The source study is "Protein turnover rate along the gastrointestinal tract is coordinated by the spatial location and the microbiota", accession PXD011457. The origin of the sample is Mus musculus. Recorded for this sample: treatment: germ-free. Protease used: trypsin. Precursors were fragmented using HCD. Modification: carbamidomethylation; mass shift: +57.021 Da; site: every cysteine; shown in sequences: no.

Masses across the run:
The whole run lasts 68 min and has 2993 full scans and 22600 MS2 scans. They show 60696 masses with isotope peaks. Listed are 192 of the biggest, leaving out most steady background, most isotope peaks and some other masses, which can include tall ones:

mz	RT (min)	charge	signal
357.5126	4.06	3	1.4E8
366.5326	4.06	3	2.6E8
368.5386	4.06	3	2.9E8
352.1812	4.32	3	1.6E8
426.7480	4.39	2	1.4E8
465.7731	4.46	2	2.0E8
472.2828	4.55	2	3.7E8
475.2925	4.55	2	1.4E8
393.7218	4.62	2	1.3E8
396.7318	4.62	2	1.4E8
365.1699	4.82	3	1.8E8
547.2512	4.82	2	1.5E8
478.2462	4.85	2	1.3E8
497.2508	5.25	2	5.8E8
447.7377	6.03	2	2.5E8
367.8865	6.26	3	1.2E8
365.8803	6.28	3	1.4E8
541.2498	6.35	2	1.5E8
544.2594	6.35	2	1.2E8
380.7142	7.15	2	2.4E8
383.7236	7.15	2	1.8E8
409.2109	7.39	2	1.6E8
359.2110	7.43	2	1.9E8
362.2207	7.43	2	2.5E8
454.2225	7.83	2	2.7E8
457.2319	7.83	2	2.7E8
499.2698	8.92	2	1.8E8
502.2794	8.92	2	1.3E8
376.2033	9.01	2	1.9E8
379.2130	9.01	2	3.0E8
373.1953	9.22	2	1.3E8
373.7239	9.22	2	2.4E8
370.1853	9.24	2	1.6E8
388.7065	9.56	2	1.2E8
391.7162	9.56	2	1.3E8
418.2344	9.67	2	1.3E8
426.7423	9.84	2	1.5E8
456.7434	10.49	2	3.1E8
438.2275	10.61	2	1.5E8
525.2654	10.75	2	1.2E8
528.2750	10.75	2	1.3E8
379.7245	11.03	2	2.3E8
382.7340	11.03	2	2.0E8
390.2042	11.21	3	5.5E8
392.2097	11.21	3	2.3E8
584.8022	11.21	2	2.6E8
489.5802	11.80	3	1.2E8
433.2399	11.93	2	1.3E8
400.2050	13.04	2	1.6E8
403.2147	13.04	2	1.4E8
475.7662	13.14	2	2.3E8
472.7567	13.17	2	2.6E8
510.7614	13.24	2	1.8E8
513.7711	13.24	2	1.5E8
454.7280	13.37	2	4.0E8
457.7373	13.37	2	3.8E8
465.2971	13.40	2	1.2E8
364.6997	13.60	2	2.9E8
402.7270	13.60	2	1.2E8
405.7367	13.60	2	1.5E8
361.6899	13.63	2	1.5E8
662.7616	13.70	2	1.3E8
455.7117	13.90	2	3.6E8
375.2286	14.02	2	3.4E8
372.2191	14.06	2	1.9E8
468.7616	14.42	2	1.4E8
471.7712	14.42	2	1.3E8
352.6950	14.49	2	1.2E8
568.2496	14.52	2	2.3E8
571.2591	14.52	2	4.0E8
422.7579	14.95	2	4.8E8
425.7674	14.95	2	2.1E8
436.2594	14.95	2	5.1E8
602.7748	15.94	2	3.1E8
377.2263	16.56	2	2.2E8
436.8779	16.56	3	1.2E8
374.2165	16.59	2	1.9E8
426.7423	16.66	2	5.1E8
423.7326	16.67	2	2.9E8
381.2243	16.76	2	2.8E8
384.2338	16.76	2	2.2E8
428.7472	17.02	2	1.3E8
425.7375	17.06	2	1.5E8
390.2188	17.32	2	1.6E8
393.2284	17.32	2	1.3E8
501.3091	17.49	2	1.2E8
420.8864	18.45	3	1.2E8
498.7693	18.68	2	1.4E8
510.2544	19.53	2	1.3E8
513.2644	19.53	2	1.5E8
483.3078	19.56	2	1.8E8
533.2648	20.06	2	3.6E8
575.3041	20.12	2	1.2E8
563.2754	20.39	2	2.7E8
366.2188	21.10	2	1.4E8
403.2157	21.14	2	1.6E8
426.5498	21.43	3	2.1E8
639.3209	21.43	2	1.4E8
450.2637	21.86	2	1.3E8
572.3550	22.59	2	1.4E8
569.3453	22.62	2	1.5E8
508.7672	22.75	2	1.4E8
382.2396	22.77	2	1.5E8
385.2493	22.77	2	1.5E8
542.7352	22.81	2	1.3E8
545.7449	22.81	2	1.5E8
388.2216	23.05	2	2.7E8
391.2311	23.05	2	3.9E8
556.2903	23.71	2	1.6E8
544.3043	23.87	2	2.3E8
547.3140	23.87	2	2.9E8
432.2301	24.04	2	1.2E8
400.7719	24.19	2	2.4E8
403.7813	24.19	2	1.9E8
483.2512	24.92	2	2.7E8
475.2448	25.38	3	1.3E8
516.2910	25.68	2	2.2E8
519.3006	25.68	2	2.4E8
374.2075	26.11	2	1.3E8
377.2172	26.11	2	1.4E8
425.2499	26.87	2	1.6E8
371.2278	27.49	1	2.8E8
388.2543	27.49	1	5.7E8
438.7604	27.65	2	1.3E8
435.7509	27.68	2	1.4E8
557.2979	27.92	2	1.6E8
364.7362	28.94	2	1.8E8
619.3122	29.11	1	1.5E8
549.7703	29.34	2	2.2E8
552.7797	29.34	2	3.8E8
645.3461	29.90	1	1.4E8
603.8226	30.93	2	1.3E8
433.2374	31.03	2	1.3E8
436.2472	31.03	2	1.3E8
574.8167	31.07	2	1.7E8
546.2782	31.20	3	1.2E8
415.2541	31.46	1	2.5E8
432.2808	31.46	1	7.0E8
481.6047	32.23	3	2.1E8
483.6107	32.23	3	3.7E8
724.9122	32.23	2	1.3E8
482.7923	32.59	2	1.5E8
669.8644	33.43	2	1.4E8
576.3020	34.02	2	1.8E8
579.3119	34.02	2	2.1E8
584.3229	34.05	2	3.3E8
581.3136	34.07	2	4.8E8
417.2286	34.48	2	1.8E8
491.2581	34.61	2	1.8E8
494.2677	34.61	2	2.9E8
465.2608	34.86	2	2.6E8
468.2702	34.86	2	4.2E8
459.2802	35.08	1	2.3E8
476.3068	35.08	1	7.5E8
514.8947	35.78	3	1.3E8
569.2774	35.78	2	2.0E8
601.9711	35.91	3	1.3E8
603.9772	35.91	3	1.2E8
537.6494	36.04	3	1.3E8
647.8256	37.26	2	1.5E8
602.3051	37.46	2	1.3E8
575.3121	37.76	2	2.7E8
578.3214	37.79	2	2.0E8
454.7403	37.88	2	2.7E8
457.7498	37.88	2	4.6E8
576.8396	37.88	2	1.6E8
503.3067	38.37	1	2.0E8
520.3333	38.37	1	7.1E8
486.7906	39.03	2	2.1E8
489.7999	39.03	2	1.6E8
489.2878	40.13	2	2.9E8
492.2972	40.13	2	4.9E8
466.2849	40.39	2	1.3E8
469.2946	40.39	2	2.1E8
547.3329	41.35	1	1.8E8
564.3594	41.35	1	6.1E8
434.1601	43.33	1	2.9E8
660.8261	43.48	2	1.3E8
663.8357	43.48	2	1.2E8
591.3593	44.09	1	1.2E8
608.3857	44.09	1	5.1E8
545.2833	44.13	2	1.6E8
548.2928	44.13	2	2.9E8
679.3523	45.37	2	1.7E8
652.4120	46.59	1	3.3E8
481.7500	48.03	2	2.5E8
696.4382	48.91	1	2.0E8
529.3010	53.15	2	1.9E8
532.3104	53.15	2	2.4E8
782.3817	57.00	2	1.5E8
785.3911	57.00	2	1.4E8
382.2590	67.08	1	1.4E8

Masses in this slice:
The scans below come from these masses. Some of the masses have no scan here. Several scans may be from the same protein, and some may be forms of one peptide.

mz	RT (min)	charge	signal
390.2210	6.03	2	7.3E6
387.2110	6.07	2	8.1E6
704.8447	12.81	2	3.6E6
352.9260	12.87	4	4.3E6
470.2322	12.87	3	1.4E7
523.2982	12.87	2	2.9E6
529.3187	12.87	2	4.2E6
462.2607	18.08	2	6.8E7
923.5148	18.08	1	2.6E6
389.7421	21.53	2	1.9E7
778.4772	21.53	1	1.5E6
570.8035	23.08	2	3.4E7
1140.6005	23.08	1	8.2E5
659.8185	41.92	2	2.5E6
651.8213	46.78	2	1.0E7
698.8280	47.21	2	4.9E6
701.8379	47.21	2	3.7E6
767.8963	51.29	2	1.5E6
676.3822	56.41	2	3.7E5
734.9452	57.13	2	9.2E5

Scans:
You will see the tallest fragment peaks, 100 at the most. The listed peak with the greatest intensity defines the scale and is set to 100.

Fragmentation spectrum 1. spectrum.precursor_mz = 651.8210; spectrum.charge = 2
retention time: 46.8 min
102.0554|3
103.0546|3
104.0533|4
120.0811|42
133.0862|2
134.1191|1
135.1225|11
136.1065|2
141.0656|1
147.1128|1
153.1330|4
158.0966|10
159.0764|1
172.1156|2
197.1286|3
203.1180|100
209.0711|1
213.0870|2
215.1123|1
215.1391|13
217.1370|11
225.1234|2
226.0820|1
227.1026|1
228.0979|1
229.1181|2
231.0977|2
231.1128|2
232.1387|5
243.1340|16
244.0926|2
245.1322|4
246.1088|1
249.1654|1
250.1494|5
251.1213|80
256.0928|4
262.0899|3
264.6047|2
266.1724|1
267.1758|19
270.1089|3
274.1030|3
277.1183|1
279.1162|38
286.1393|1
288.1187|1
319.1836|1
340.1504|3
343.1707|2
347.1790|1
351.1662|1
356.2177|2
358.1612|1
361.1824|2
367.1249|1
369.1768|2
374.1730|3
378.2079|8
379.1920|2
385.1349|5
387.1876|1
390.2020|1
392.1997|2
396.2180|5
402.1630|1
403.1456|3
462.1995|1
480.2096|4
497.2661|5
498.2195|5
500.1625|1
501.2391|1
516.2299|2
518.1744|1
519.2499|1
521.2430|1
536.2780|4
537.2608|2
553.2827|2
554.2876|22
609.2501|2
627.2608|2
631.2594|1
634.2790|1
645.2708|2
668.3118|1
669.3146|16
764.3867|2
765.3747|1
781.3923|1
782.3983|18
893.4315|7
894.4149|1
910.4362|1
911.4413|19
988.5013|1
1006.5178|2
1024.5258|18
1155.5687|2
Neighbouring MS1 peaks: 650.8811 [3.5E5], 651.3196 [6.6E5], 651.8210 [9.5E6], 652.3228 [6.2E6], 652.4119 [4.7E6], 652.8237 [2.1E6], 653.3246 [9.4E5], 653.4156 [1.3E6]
Top hit: FMIELDGTENK(+6)
Confidence in the match: 99%
Runners-up: none found
From: Beta-enolase (Eno3, P21550)
Peak labels: 153.1330 = y1 | 267.1758 = y2 | 396.2180 = y3 | 497.2661 = y4 | 554.2876 = y5 | 669.3146 = y6 | 782.3983 = y7 | 911.4413 = y8 | 1024.5258 = y9 | 1155.5687 = y10 | 279.1162 = b2 | 392.1997 = b3 | 521.2430 = b4 | 135.1225 = y1-H2O | 136.1065 = y1-NH3 | 249.1654 = y2-H2O | 250.1494 = y2-NH3 | 378.2079 = y3-H2O | 379.1920 = y3-NH3 | 536.2780 = y5-H2O | 537.2608 = y5-NH3 | 764.3867 = y7-H2O | 765.3747 = y7-NH3 | 893.4315 = y8-H2O | 894.4149 = y8-NH3 | 1006.5178 = y9-H2O | 251.1213 = a2 | 141.0656 = int. GT-H2O | 159.0764 = int. GT | 213.0870 = int. TE-H2O | 215.1391 = int. IE-CO | 217.1370 = int. MI-CO | 225.1234 = int. IE-H2O | 226.0820 = int. EN-H2O | 229.1181 = int. LD | 231.0977 = int. TE | 243.1340 = int. IE | 244.0926 = int. EN | 245.1322 = int. MI | 256.0928 = int. DGT-H2O | 270.1089 = int. GTE-H2O | 274.1030 = int. DGT | 286.1393 = int. LDG | 288.1187 = int. GTE | 340.1504 = int. ELD-H2O | 356.2177 = int. IEL | 358.1612 = int. ELD | 374.1730 = int. MIE | 387.1876 = int. LDGT | 402.1630 = int. GTEN | 403.1456 = int. DGTE | 102.0554 = imm. E | 104.0533 = imm. M | 120.0811 = imm. F

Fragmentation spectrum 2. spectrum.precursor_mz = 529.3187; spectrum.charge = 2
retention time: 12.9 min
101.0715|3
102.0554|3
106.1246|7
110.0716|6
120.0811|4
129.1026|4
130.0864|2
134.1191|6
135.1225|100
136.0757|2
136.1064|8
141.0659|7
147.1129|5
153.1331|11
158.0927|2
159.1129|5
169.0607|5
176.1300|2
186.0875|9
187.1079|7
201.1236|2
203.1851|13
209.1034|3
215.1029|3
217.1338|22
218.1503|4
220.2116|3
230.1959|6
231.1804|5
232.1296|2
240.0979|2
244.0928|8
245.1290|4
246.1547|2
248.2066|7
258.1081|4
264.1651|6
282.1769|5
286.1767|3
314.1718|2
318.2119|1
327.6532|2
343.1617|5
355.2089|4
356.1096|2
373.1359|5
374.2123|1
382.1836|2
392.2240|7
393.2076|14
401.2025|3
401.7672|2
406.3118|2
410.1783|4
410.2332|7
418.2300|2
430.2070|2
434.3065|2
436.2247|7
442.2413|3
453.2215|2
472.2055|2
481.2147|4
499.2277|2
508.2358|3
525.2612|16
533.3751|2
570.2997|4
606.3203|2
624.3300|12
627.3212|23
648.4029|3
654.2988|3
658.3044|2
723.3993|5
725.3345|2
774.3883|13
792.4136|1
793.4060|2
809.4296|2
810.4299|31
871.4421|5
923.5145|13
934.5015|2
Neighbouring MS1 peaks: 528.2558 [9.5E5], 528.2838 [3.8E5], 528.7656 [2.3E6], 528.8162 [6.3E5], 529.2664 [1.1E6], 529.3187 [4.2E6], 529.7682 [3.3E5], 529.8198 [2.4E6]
Top hit: K(+6)LSVVDQEK(+6)
Confidence in the match: 99%
Runners-up: none found
From: Beta-enolase (Eno3, P21550)
Peak labels: 153.1331 = y1 | 282.1769 = y2 | 410.2332 = y3 | 525.2612 = y4 | 624.3300 = y5 | 723.3993 = y6 | 810.4299 = y7 | 923.5145 = y8 | 248.2066 = b2 | 434.3065 = b4 | 533.3751 = b5 | 648.4029 = b6 | 135.1225 = y1-H2O | 136.1064 = y1-NH3 | 264.1651 = y2-H2O | 392.2240 = y3-H2O | 393.2076 = y3-NH3 | 508.2358 = y4-NH3 | 606.3203 = y5-H2O | 792.4136 = y7-H2O | 793.4060 = y7-NH3 | 230.1959 = b2-H2O | 231.1804 = b2-NH3 | 318.2119 = b3-NH3 | 220.2116 = a2 | 406.3118 = a4 | 286.1767 = int. SVV | 314.1718 = int. VVD | 343.1617 = int. VDQ | 373.1359 = int. DQE | 401.2025 = int. SVVD | 472.2055 = int. VDQE | 101.0715 = imm. Q | 102.0554 = imm. E

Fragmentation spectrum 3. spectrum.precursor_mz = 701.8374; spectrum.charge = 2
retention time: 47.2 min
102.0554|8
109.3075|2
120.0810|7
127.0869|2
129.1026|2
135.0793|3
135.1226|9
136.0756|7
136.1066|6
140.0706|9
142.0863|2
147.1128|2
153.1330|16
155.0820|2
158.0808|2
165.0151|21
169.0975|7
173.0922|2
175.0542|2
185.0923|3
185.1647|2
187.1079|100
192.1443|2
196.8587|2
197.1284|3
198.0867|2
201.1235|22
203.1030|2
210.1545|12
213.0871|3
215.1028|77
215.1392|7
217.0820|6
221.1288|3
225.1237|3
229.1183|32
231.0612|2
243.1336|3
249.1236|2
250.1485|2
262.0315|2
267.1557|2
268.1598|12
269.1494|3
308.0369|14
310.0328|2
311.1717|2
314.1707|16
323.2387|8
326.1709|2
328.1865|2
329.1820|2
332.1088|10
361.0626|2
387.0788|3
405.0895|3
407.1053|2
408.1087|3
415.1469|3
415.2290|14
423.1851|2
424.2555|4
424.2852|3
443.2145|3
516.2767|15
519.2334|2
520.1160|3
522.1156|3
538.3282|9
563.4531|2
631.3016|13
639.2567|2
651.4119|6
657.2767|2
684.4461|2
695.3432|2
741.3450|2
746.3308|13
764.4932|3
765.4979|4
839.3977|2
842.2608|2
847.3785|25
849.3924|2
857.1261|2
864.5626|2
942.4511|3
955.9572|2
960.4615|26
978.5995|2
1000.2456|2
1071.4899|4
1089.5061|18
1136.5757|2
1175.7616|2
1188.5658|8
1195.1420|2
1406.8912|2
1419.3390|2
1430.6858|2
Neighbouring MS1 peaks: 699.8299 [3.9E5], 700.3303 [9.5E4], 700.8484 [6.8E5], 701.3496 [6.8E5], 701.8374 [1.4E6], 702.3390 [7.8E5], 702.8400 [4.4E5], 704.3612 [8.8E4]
Top hit: DVVELTDDTFDK(+6)
Confidence in the match: 99%
Runners-up: none found
From: Protein disulfide-isomerase A6 (Pdia6, Q922R8)
Peak labels: 153.1330 = y1 | 268.1598 = y2 | 415.2290 = y3 | 516.2767 = y4 | 631.3016 = y5 | 746.3308 = y6 | 847.3785 = y7 | 960.4615 = y8 | 1089.5061 = y9 | 1188.5658 = y10 | 215.1028 = b2 | 314.1707 = b3 | 443.2145 = b4 | 135.1226 = y1-H2O | 136.1066 = y1-NH3 | 250.1485 = y2-H2O | 942.4511 = y8-H2O | 1071.4899 = y9-H2O | 187.1079 = a2 | 197.1284 = int. LT-H2O | 201.1235 = int. VE-CO | 215.1392 = int. LT | 217.0820 = int. TD | 221.1288 = int. TF-CO | 225.1237 = int. EL-H2O | 229.1183 = int. VE | 231.0612 = int. DD | 243.1336 = int. EL | 249.1236 = int. TF | 328.1865 = int. VVE | 332.1088 = int. TDD | 102.0554 = imm. E | 120.0810 = imm. F

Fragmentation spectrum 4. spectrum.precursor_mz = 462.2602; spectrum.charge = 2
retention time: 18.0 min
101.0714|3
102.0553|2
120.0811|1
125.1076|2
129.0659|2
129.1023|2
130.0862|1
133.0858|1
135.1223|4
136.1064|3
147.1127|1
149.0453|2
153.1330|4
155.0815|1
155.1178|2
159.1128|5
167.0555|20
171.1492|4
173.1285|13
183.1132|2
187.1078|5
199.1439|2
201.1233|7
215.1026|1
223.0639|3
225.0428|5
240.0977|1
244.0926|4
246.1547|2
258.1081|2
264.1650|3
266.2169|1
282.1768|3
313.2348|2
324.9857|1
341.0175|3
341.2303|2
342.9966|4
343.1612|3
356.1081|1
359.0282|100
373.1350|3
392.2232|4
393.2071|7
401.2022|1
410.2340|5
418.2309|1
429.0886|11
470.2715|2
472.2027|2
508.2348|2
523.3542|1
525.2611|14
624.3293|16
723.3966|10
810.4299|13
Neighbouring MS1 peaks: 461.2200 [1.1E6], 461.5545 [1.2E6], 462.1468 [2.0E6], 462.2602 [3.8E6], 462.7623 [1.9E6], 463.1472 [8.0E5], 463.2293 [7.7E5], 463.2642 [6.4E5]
Compared with scan 2, this peptide measures about 134.12 Da lighter. The peaks in common include scan 2's y1, y2, y3, y4, y5, y6 and y7.
Top hit: LSVVDQEK(+6)
Confidence in the match: 99%
Runners-up: none found
From: Beta-enolase (Eno3, P21550)
Peak labels: 153.1330 = y1 | 282.1768 = y2 | 410.2340 = y3 | 525.2611 = y4 | 624.3293 = y5 | 723.3966 = y6 | 810.4299 = y7 | 201.1233 = b2 | 135.1223 = y1-H2O | 136.1064 = y1-NH3 | 264.1650 = y2-H2O | 392.2232 = y3-H2O | 393.2071 = y3-NH3 | 508.2348 = y4-NH3 | 183.1132 = b2-H2O | 173.1285 = a2 | 343.1612 = int. VDQ | 373.1350 = int. DQE | 401.2022 = int. SVVD | 472.2027 = int. VDQE | 101.0714 = imm. Q | 102.0553 = imm. E

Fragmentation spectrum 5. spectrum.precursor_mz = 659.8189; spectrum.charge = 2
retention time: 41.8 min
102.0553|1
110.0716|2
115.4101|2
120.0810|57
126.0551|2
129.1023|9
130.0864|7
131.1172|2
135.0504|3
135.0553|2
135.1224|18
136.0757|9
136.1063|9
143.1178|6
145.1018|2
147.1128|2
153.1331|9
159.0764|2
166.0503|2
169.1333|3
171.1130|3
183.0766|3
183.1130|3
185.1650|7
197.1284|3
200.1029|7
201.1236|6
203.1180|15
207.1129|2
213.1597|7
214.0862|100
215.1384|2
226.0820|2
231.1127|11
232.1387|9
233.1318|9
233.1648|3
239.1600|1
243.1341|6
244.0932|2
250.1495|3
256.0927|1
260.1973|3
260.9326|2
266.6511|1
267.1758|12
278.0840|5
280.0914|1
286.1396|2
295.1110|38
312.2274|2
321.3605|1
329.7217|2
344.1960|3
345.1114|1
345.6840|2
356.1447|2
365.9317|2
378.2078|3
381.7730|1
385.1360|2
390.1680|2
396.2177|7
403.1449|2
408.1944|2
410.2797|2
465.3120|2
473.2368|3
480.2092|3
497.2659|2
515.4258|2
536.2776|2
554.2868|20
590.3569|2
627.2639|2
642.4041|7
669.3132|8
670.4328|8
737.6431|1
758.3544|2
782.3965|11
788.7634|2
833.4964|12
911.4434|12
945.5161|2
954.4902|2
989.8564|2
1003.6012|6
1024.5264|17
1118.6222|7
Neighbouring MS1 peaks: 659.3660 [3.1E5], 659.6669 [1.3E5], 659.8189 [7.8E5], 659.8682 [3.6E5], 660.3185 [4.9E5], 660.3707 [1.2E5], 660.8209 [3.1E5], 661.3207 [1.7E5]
Against scan 1, this peptide measures about 16.00 Da heavier. The peaks in common include that scan's y2, y3, y4, y5, y6, y7, y8 and y9. Shifted by that mass: scan 1's b2 to 295.1110, b3 to 408.1944.
Top hit: FM(ox)IELDGTENK(+6)
Confidence in the match: 99%
Runners-up: none found
From: Beta-enolase (Eno3, P21550)
Peak labels: 153.1331 = y1 | 267.1758 = y2 | 396.2177 = y3 | 497.2659 = y4 | 554.2868 = y5 | 669.3132 = y6 | 782.3965 = y7 | 911.4434 = y8 | 1024.5264 = y9 | 295.1110 = b2 | 408.1944 = b3 | 135.1224 = y1-H2O | 136.1063 = y1-NH3 | 250.1495 = y2-NH3 | 378.2078 = y3-H2O | 536.2776 = y5-H2O | 231.1127 = b2-CH4SO | 344.1960 = b3-CH4SO | 473.2368 = b4-CH4SO | 286.1396 = int. LDG | 390.1680 = int. M(ox)IE | 403.1449 = int. DGTE | 102.0553 = imm. E | 120.0810 = imm. F

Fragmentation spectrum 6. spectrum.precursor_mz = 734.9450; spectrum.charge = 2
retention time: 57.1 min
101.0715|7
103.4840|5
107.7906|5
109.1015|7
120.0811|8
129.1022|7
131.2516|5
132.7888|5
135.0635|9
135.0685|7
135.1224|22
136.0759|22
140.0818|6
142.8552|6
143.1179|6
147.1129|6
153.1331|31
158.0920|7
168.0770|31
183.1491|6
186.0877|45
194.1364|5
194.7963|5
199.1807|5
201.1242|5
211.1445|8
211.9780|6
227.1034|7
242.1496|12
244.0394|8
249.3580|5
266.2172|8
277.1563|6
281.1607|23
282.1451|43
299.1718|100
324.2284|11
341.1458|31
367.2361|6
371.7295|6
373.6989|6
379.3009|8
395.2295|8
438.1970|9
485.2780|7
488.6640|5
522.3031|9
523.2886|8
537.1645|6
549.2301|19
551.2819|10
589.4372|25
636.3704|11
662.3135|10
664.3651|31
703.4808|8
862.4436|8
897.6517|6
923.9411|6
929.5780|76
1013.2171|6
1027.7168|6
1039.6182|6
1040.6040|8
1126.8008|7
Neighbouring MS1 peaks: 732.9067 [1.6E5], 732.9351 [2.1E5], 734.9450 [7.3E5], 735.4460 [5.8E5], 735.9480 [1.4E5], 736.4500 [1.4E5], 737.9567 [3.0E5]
Top hit: QGLLQPENPLLLK(+6)
Confidence in the match: 99%
Runners-up: none found
From: Cytochrome P450 3A13 (Cyp3a13, Q64464)
Peak labels: 153.1331 = y1 | 266.2172 = y2 | 379.3009 = y3 | 589.4372 = y5 | 703.4808 = y6 | 929.5780 = y8 | 186.0877 = b2 | 299.1718 = b3 | 135.1224 = y1-H2O | 1039.6182 = y9-H2O | 1040.6040 = y9-NH3 | 168.0770 = b2-H2O | 281.1607 = b3-H2O | 282.1451 = b3-NH3 | 395.2295 = b4-NH3 | 522.3031 = b5-H2O | 523.2886 = b5-NH3 | 862.4436 = b8-H2O | 101.0715 = a1 | 158.0920 = a2 | 183.1491 = int. PL-CO | 211.1445 = int. PL | 227.1034 = int. PE | 242.1496 = int. LQ | 324.2284 = int. PLL | 341.1458 = int. PEN | 438.1970 = int. PENP | 551.2819 = int. PENPL | 664.3651 = int. PENPLL

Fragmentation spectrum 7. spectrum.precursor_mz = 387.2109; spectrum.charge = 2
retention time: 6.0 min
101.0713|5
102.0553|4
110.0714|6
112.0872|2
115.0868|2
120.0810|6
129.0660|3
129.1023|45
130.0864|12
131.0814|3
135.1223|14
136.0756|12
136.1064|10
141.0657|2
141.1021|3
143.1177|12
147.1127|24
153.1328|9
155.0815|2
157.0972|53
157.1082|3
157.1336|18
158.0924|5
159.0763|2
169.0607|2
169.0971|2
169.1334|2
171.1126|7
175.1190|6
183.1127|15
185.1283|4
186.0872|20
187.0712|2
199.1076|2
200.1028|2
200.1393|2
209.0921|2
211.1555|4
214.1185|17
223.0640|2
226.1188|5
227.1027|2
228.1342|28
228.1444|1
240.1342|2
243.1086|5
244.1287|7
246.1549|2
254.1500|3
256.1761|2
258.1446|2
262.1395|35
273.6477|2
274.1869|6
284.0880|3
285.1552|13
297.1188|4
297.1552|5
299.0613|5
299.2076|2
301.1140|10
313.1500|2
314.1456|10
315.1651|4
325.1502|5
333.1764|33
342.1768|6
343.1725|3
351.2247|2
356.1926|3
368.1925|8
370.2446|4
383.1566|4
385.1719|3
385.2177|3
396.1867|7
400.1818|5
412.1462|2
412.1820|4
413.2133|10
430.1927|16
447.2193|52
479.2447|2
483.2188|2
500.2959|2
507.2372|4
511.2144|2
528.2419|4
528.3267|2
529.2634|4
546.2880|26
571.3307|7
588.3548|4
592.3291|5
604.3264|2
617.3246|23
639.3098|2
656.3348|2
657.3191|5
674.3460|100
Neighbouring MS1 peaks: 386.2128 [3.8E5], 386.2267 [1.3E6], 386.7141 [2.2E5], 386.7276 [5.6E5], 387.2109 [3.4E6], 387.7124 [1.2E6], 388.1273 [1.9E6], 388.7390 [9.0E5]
Top hit: VGAVNADK
Confidence in the match: 99%
Runners-up: none found
From: Protein disulfide-isomerase A6 (Pdia6, Q922R8)
Peak labels: 147.1127 = y1 | 262.1395 = y2 | 333.1764 = y3 | 447.2193 = y4 | 546.2880 = y5 | 273.6477 = y5(2+) | 617.3246 = y6 | 674.3460 = y7 | 157.0972 = b2 | 228.1342 = b3 | 130.0864 = y1-NH3 | 244.1287 = y2-H2O | 315.1651 = y3-H2O | 430.1927 = y4-NH3 | 529.2634 = y5-NH3 | 656.3348 = y7-H2O | 657.3191 = y7-NH3 | 129.1023 = a2 | 200.1393 = a3 | 101.0713 = int. GA-CO | 129.0660 = int. GA | 143.1177 = int. AV-CO | 158.0924 = int. NA-CO | 159.0763 = int. AD-CO | 171.1126 = int. AV | 186.0872 = int. NA | 187.0712 = int. AD | 214.1185 = int. VN | 285.1552 = int. AVN | 301.1140 = int. NAD | 342.1768 = int. GAVN | 356.1926 = int. AVNA | 400.1818 = int. VNAD

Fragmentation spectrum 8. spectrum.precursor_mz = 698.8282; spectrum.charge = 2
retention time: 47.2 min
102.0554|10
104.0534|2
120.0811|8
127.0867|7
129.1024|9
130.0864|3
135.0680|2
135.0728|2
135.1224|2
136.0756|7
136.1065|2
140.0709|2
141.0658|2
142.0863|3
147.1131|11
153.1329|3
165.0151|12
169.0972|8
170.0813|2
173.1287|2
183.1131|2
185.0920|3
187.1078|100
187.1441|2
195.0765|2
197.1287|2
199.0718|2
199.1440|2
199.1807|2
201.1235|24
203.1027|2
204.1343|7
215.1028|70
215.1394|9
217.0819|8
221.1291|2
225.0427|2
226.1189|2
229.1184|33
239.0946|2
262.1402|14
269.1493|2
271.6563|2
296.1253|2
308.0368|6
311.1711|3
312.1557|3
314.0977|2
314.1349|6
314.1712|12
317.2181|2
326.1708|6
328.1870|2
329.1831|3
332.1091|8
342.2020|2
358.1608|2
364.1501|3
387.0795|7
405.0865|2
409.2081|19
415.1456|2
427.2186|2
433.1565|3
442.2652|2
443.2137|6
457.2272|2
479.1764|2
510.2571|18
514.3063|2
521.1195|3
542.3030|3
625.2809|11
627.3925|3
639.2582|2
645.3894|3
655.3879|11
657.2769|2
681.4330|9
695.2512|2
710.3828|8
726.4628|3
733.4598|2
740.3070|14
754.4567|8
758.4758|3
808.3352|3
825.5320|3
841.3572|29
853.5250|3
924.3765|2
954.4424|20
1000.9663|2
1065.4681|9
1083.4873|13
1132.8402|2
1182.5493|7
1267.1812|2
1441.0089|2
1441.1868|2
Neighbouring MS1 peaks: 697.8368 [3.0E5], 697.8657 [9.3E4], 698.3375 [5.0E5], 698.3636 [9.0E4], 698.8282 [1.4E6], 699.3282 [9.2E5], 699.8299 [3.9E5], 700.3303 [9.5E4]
Compared with scan 3, the neutral mass is about 6.02 Da lighter. Recurring here: scan 3's b2, b3 and b4. Shifted by that mass: that scan's y1 to 147.1131, y2 to 262.1402, y3 to 409.2081, y4 to 510.2571, y5 to 625.2809.
Top hit: DVVELTDDTFDK
Confidence in the match: 99%
Runners-up: none found
From: Protein disulfide-isomerase A6 (Pdia6, Q922R8)
Peak labels: 147.1131 = y1 | 262.1402 = y2 | 409.2081 = y3 | 510.2571 = y4 | 625.2809 = y5 | 740.3070 = y6 | 841.3572 = y7 | 954.4424 = y8 | 1083.4873 = y9 | 1182.5493 = y10 | 215.1028 = b2 | 314.1712 = b3 | 443.2137 = b4 | 129.1024 = y1-H2O | 130.0864 = y1-NH3 | 1065.4681 = y9-H2O | 187.1078 = a2 | 187.1441 = int. LT-CO | 197.1287 = int. LT-H2O | 199.0718 = int. TD-H2O | 199.1440 = int. VV | 201.1235 = int. VE-CO | 215.1394 = int. LT | 217.0819 = int. TD | 229.1184 = int. VE | 314.0977 = int. TDD-H2O | 328.1870 = int. VVE | 332.1091 = int. TDD | 342.2020 = int. VEL | 364.1501 = int. DTF | 433.1565 = int. TDDT | 479.1764 = int. DDTF | 102.0554 = imm. E | 120.0811 = imm. F

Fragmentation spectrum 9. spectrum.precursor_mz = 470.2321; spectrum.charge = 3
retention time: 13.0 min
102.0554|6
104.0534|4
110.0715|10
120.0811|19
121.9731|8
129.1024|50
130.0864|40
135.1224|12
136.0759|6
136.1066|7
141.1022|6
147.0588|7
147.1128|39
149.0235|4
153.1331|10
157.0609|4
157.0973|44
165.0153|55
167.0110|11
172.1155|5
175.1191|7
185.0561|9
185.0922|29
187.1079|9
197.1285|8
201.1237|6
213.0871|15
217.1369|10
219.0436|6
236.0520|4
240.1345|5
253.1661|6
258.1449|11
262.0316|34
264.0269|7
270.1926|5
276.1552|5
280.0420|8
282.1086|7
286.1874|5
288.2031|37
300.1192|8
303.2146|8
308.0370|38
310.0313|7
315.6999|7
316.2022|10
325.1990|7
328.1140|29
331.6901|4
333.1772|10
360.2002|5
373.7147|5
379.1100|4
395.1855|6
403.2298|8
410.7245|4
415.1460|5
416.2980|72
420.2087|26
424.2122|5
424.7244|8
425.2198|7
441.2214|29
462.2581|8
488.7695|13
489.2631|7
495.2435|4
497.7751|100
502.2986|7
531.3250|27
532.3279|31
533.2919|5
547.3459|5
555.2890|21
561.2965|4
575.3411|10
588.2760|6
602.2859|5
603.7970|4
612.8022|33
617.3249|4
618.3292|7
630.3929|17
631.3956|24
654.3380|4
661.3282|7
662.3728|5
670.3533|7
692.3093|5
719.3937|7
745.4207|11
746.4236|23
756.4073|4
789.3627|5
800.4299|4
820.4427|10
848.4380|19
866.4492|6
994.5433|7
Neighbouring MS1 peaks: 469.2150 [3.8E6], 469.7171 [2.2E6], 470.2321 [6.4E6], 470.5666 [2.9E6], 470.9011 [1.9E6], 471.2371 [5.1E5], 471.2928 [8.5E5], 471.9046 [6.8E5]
Top hit: SPDDPARHISGEK
Confidence in the match: 99%
Runners-up: none found
From: Beta-enolase (Eno3, P21550)
Peak labels: 147.1128 = y1 | 276.1552 = y2 | 333.1772 = y3 | 420.2087 = y4 | 533.2919 = y5 | 670.3533 = y6 | 994.5433 = y9 | 497.7751 = y9(2+) | 555.2890 = y10(2+) | 612.8022 = y11(2+) | 661.3282 = y12(2+) | 441.2214 = y12(3+) | 185.0922 = b2 | 300.1192 = b3 | 415.1460 = b4 | 495.2435 = b9(2+) | 129.1024 = y1-H2O | 130.0864 = y1-NH3 | 258.1449 = y2-H2O | 488.7695 = y9-H2O(2+) | 489.2631 = y9-NH3(2+) | 603.7970 = y11-H2O(2+) | 282.1086 = b3-H2O | 157.0973 = a2 | 325.1990 = int. PAR | 328.1140 = int. PDD | 462.2581 = int. PARH | 575.3411 = int. PARHI | 662.3728 = int. PARHIS | 102.0554 = imm. E | 110.0715 = imm. H

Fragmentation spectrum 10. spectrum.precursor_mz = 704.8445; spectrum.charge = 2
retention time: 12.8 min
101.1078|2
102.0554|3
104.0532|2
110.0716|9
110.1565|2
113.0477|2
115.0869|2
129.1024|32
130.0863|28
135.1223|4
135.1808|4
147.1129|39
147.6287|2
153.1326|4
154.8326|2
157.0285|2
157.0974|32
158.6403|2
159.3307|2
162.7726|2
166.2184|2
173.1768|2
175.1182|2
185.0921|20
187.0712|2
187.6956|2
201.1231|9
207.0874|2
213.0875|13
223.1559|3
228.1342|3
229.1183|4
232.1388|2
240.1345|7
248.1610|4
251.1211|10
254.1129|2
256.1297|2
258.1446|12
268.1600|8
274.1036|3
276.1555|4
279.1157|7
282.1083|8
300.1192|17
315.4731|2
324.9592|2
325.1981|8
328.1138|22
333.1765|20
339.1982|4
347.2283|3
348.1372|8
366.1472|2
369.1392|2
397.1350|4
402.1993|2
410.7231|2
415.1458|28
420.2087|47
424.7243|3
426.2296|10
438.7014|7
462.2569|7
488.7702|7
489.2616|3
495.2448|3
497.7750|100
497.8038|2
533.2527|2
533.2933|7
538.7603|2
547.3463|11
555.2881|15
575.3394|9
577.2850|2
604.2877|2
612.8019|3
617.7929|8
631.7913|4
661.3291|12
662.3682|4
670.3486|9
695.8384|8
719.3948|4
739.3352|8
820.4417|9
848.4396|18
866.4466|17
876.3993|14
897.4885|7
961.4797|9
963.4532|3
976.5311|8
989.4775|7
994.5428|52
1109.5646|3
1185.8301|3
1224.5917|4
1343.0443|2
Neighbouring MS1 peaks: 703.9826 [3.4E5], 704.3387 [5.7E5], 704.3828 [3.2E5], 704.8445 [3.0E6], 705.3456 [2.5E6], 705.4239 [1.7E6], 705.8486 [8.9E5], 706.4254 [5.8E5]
The same neutral mass as scan 9, at another charge and at about the same time. The peaks in common include that scan's y4, y5, y6, y9, y9(2+), y10(2+), y11(2+) and y12(2+).
Top hit: SPDDPARHISGEK
Confidence in the match: 99%
Runners-up: none found
From: Beta-enolase (Eno3, P21550)
Peak labels: 147.1129 = y1 | 276.1555 = y2 | 333.1765 = y3 | 420.2087 = y4 | 533.2933 = y5 | 670.3486 = y6 | 897.4885 = y8 | 994.5428 = y9 | 497.7750 = y9(2+) | 1109.5646 = y10 | 555.2881 = y10(2+) | 1224.5917 = y11 | 612.8019 = y11(2+) | 661.3291 = y12(2+) | 185.0921 = b2 | 300.1192 = b3 | 415.1458 = b4 | 739.3352 = b7 | 876.3993 = b8 | 438.7014 = b8(2+) | 989.4775 = b9 | 495.2448 = b9(2+) | 538.7603 = b10(2+) | 631.7913 = b12(2+) | 129.1024 = y1-H2O | 130.0863 = y1-NH3 | 258.1446 = y2-H2O | 402.1993 = y4-H2O | 976.5311 = y9-H2O | 488.7702 = y9-H2O(2+) | 489.2616 = y9-NH3(2+) | 604.2877 = y11-NH3(2+) | 282.1083 = b3-H2O | 397.1350 = b4-H2O | 157.0974 = a2 | 961.4797 = a9 | 695.8384 = precursor-H2O(2+) | 187.0712 = int. GE | 201.1231 = int. IS | 213.0875 = int. PD | 274.1036 = int. SGE | 325.1981 = int. PAR | 328.1138 = int. PDD | 462.2569 = int. PARH | 575.3394 = int. PARHI | 662.3682 = int. PARHIS | 101.1078 = imm. K | 102.0554 = imm. E | 110.0716 = imm. H

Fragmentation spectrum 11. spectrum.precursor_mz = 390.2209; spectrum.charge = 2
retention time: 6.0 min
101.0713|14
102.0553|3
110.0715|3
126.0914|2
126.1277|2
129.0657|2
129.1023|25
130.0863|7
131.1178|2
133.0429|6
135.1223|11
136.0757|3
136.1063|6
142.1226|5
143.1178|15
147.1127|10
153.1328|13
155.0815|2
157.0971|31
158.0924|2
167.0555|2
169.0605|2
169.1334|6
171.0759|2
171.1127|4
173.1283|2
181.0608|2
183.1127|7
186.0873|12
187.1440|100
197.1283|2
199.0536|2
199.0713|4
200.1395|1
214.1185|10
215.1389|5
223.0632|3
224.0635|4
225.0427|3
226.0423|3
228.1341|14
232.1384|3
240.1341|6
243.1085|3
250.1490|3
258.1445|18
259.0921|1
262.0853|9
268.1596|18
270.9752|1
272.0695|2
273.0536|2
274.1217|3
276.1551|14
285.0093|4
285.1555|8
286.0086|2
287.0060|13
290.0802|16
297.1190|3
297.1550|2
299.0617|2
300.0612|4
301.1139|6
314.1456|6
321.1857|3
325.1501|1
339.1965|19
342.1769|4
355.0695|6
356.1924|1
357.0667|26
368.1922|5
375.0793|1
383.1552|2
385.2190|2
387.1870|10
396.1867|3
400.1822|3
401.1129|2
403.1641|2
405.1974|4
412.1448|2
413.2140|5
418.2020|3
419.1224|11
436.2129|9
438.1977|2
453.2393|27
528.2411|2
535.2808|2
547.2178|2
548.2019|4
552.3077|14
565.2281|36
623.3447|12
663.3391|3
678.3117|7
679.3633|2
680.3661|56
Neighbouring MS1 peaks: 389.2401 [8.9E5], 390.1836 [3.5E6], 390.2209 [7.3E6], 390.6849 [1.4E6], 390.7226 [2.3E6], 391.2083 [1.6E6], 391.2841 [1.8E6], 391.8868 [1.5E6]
Against scan 7, the neutral mass is about 6.02 Da heavier. Shared peaks include scan 7's b2 and b3. Moved by the same mass: scan 7's y1 to 153.1328, y2 to 268.1596, y3 to 339.1965, y4 to 453.2393, y5 to 552.3077.
Top hit: VGAVNADK(+6)
Confidence in the match: 99%
Runners-up: none found
From: Protein disulfide-isomerase A6 (Pdia6, Q922R8)
Peak labels: 153.1328 = y1 | 268.1596 = y2 | 339.1965 = y3 | 453.2393 = y4 | 552.3077 = y5 | 623.3447 = y6 | 680.3661 = y7 | 157.0971 = b2 | 228.1341 = b3 | 135.1223 = y1-H2O | 136.1063 = y1-NH3 | 250.1490 = y2-H2O | 321.1857 = y3-H2O | 436.2129 = y4-NH3 | 535.2808 = y5-NH3 | 663.3391 = y7-NH3 | 129.1023 = a2 | 200.1395 = a3 | 285.1555 = int. AVN | 301.1139 = int. NAD | 342.1769 = int. GAVN | 356.1924 = int. AVNA | 400.1822 = int. VNAD

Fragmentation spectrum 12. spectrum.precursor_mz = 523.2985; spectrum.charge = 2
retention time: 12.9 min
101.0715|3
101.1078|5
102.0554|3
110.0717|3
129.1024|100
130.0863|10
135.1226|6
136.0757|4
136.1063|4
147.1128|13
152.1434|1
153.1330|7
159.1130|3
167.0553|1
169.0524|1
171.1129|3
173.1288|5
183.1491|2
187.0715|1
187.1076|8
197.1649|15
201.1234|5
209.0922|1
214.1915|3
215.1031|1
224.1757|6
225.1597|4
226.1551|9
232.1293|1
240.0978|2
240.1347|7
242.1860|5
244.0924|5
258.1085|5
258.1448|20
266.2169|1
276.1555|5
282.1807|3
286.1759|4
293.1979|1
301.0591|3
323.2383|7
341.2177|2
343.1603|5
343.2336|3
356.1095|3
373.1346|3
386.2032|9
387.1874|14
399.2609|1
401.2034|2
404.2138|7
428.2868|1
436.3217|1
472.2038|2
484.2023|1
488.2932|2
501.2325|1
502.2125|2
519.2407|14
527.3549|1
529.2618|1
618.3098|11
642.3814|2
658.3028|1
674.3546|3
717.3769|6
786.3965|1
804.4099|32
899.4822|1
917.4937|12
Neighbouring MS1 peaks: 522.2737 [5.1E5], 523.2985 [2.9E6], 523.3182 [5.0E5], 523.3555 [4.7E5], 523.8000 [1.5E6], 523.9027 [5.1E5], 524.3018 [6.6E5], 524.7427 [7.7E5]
Top hit: KLSVVDQEK
Confidence in the match: 99%
Runners-up: none found
From: Beta-enolase (Eno3, P21550)
Peak labels: 147.1128 = y1 | 276.1555 = y2 | 404.2138 = y3 | 519.2407 = y4 | 618.3098 = y5 | 717.3769 = y6 | 804.4099 = y7 | 917.4937 = y8 | 242.1860 = b2 | 428.2868 = b4 | 527.3549 = b5 | 642.3814 = b6 | 899.4822 = b8 | 129.1024 = y1-H2O | 130.0863 = y1-NH3 | 258.1448 = y2-H2O | 386.2032 = y3-H2O | 387.1874 = y3-NH3 | 501.2325 = y4-H2O | 502.2125 = y4-NH3 | 786.3965 = y7-H2O | 224.1757 = b2-H2O | 225.1597 = b2-NH3 | 101.1078 = a1 | 214.1915 = a2 | 159.1130 = int. SV-CO | 173.1288 = int. LS-CO | 187.1076 = int. SV | 201.1234 = int. LS | 215.1031 = int. VD | 240.0978 = int. QE-H2O | 244.0924 = int. DQ | 258.1085 = int. QE | 286.1759 = int. SVV | 343.1603 = int. VDQ | 373.1346 = int. DQE | 399.2609 = int. LSVV | 401.2034 = int. SVVD | 472.2038 = int. VDQE | 101.0715 = imm. Q | 102.0554 = imm. E

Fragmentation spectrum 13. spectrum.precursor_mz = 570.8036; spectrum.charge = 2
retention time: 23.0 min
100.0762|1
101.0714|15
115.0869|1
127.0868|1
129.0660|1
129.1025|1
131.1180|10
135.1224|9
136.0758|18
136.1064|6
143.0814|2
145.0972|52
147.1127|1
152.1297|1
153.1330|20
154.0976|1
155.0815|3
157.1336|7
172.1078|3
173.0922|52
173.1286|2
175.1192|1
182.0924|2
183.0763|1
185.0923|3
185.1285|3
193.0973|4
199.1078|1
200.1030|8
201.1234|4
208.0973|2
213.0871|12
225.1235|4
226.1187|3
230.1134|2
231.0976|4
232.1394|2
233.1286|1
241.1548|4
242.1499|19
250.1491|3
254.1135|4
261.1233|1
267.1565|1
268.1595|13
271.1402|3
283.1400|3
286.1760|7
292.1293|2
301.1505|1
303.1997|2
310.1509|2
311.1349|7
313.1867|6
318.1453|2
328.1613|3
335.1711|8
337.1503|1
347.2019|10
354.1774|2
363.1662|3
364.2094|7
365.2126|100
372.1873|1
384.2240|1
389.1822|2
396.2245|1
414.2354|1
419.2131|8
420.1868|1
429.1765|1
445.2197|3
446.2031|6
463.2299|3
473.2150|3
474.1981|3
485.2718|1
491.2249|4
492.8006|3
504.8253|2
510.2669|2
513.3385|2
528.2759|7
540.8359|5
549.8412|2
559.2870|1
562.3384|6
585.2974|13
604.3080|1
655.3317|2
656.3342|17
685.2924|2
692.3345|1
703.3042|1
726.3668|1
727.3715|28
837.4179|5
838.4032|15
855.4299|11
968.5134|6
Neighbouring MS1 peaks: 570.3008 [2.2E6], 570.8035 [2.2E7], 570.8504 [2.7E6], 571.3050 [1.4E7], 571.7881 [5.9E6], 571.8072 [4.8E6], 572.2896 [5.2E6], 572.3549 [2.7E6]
Top hit: TAIQAAGYPDK(+6)
Confidence in the match: 99%
Runners-up: none found
From: Beta-enolase (Eno3, P21550)
Peak labels: 153.1330 = y1 | 268.1595 = y2 | 365.2126 = y3 | 528.2759 = y4 | 585.2974 = y5 | 656.3342 = y6 | 727.3715 = y7 | 855.4299 = y8 | 968.5134 = y9 | 173.0922 = b2 | 286.1760 = b3 | 414.2354 = b4 | 485.2718 = b5 | 135.1224 = y1-H2O | 136.1064 = y1-NH3 | 250.1491 = y2-H2O | 347.2019 = y3-H2O | 510.2669 = y4-H2O | 837.4179 = y8-H2O | 838.4032 = y8-NH3 | 419.2131 = y8-H2O(2+) | 155.0815 = b2-H2O | 396.2245 = b4-H2O | 145.0972 = a2 | 115.0869 = int. AA-CO | 129.0660 = int. AG | 143.0814 = int. AA | 157.1336 = int. AI-CO | 172.1078 = int. QA-CO | 185.0923 = int. PD-CO | 185.1285 = int. AI | 200.1030 = int. QA | 213.0871 = int. PD | 233.1286 = int. YP-CO | 242.1499 = int. IQ | 261.1233 = int. YP | 271.1402 = int. QAA | 292.1293 = int. AGY | 313.1867 = int. AIQ | 318.1453 = int. GYP | 328.1613 = int. QAAG | 363.1662 = int. AAGY | 384.2240 = int. AIQA | 389.1822 = int. AGYP | 101.0714 = imm. Q | 136.0758 = imm. Y

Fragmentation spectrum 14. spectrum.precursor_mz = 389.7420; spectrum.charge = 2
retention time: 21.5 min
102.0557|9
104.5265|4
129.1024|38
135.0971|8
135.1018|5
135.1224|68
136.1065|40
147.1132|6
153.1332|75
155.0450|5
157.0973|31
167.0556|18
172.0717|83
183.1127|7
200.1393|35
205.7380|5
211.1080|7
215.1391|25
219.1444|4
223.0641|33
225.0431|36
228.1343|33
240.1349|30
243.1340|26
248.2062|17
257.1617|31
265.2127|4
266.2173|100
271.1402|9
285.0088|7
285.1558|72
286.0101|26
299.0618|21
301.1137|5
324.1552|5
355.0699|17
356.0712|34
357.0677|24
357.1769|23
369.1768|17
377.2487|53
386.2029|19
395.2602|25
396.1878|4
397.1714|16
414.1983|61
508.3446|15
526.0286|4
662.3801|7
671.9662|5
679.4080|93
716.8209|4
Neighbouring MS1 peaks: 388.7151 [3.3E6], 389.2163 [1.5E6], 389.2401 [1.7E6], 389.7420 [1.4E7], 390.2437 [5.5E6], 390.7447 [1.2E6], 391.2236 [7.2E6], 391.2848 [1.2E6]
Top hit: VGNIEIK(+6)
Confidence in the match: 99%
Runners-up: none found
From: Actin-related protein 2 (Actr2, P61161)
Peak labels: 153.1332 = y1 | 266.2173 = y2 | 395.2602 = y3 | 508.3446 = y4 | 679.4080 = y6 | 157.0973 = b2 | 271.1402 = b3 | 135.1224 = y1-H2O | 136.1065 = y1-NH3 | 248.2062 = y2-H2O | 377.2487 = y3-H2O | 662.3801 = y6-NH3 | 129.1024 = a2 | 285.1558 = int. GNI | 357.1769 = int. NIE | 414.1983 = int. GNIE | 102.0557 = imm. E

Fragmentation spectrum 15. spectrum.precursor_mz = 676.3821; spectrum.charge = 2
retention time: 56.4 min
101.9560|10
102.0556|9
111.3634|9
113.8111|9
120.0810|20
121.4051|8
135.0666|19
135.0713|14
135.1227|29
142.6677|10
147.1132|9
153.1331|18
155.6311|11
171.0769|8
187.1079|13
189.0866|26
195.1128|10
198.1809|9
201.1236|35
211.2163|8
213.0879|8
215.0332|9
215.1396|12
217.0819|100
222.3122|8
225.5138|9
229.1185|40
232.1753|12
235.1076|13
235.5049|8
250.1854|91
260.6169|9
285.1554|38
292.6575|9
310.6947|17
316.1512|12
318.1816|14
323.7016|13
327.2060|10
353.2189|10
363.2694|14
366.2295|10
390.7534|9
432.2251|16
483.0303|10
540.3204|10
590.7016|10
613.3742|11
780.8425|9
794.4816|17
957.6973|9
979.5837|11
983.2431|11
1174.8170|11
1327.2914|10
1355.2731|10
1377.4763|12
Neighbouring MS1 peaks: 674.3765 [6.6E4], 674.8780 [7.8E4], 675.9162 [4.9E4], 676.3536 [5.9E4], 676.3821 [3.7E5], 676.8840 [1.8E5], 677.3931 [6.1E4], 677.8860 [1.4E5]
Top hit: TDVEINGLFIPK(+6)
Confidence in the match: 99%
Runners-up: none found
From: Cytochrome P450 3A13 (Cyp3a13, Q64464)
Peak labels: 153.1331 = y1 | 250.1854 = y2 | 363.2694 = y3 | 794.4816 = y7 | 217.0819 = b2 | 316.1512 = b3 | 135.1227 = y1-H2O | 232.1753 = y2-H2O | 189.0866 = a2 | 285.1554 = int. ING | 318.1816 = int. GLF | 432.2251 = int. NGLF | 102.0556 = imm. E | 120.0810 = imm. F

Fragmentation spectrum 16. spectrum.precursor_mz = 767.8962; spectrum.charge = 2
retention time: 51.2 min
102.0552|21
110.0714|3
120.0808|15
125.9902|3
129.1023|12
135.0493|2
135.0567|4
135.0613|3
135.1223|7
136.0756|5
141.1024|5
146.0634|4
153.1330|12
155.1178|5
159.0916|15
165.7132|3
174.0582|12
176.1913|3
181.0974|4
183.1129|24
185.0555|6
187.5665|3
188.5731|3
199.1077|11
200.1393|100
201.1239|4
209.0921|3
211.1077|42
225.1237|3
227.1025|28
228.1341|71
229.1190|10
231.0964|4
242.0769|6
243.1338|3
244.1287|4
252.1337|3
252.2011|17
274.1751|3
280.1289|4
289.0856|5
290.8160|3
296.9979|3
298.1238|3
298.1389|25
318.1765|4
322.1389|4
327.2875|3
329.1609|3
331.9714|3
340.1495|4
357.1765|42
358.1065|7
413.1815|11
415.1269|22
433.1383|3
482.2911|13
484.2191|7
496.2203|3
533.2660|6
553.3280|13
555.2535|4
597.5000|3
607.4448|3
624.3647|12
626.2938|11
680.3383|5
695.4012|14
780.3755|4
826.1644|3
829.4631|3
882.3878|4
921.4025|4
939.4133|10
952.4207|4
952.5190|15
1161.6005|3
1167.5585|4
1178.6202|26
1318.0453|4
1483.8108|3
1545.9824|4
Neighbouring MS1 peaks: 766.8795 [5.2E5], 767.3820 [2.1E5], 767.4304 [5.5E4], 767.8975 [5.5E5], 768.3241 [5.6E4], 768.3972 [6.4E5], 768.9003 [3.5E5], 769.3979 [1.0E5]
Top hit: NLEPEWAAAATEVK(+6)
Confidence in the match: 99%
Runners-up: none found
From: Protein disulfide-isomerase A6 (Pdia6, Q922R8)
Peak labels: 153.1330 = y1 | 252.2011 = y2 | 482.2911 = y4 | 553.3280 = y5 | 624.3647 = y6 | 695.4012 = y7 | 952.5190 = y9 | 1178.6202 = y11 | 228.1341 = b2 | 357.1765 = b3 | 135.1223 = y1-H2O | 211.1077 = b2-NH3 | 340.1495 = b3-NH3 | 200.1393 = a2 | 199.1077 = int. EP-CO | 201.1239 = int. EV-CO | 209.0921 = int. EP-H2O | 225.1237 = int. LE-H2O | 227.1025 = int. EP | 229.1190 = int. EV | 231.0964 = int. TE | 243.1338 = int. LE | 244.1287 = int. AAT | 329.1609 = int. WAA | 413.1815 = int. PEW | 484.2191 = int. PEWA | 555.2535 = int. PEWAA | 626.2938 = int. PEWAAA | 102.0552 = imm. E | 159.0916 = imm. W

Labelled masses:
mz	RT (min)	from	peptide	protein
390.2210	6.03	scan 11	VGAVNADK(+6)	Pdia6
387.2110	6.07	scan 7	VGAVNADK	Pdia6
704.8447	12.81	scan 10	SPDDPARHISGEK	Eno3
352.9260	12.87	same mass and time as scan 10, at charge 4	SPDDPARHISGEK	Eno3
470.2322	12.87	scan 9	SPDDPARHISGEK	Eno3
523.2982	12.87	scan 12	KLSVVDQEK	Eno3
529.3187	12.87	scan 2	K(+6)LSVVDQEK(+6)	Eno3
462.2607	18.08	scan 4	LSVVDQEK(+6)	Eno3
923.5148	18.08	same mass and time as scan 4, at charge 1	LSVVDQEK(+6)	Eno3
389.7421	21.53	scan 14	VGNIEIK(+6)	Actr2
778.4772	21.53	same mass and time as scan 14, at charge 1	VGNIEIK(+6)	Actr2
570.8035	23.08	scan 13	TAIQAAGYPDK(+6)	Eno3
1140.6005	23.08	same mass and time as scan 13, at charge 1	TAIQAAGYPDK(+6)	Eno3
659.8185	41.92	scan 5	FM(ox)IELDGTENK(+6)	Eno3
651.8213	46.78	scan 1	FMIELDGTENK(+6)	Eno3
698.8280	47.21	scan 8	DVVELTDDTFDK	Pdia6
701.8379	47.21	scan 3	DVVELTDDTFDK(+6)	Pdia6
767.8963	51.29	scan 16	NLEPEWAAAATEVK(+6)	Pdia6
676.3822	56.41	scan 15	TDVEINGLFIPK(+6)	Cyp3a13
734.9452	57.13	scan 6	QGLLQPENPLLLK(+6)	Cyp3a13

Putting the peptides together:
- Scans 1, 2, 4, 5, 9, 10, 12 and 13: 5 peptides of Beta-enolase (Eno3, P21550). These scans cover residues 81-89, 93-103, 229-239 and 263-275 of its 434 residues.
- Scans 3, 7, 8, 11 and 16: 3 peptides of Protein disulfide-isomerase A6 (Pdia6, Q922R8). These scans cover residues 78-85, 161-172 and 195-208 of its 440 residues.
- Scans 6 and 15: 2 peptides of Cytochrome P450 3A13 (Cyp3a13, Q64464). These scans cover residues 379-390 and 480-492 of its 503 residues.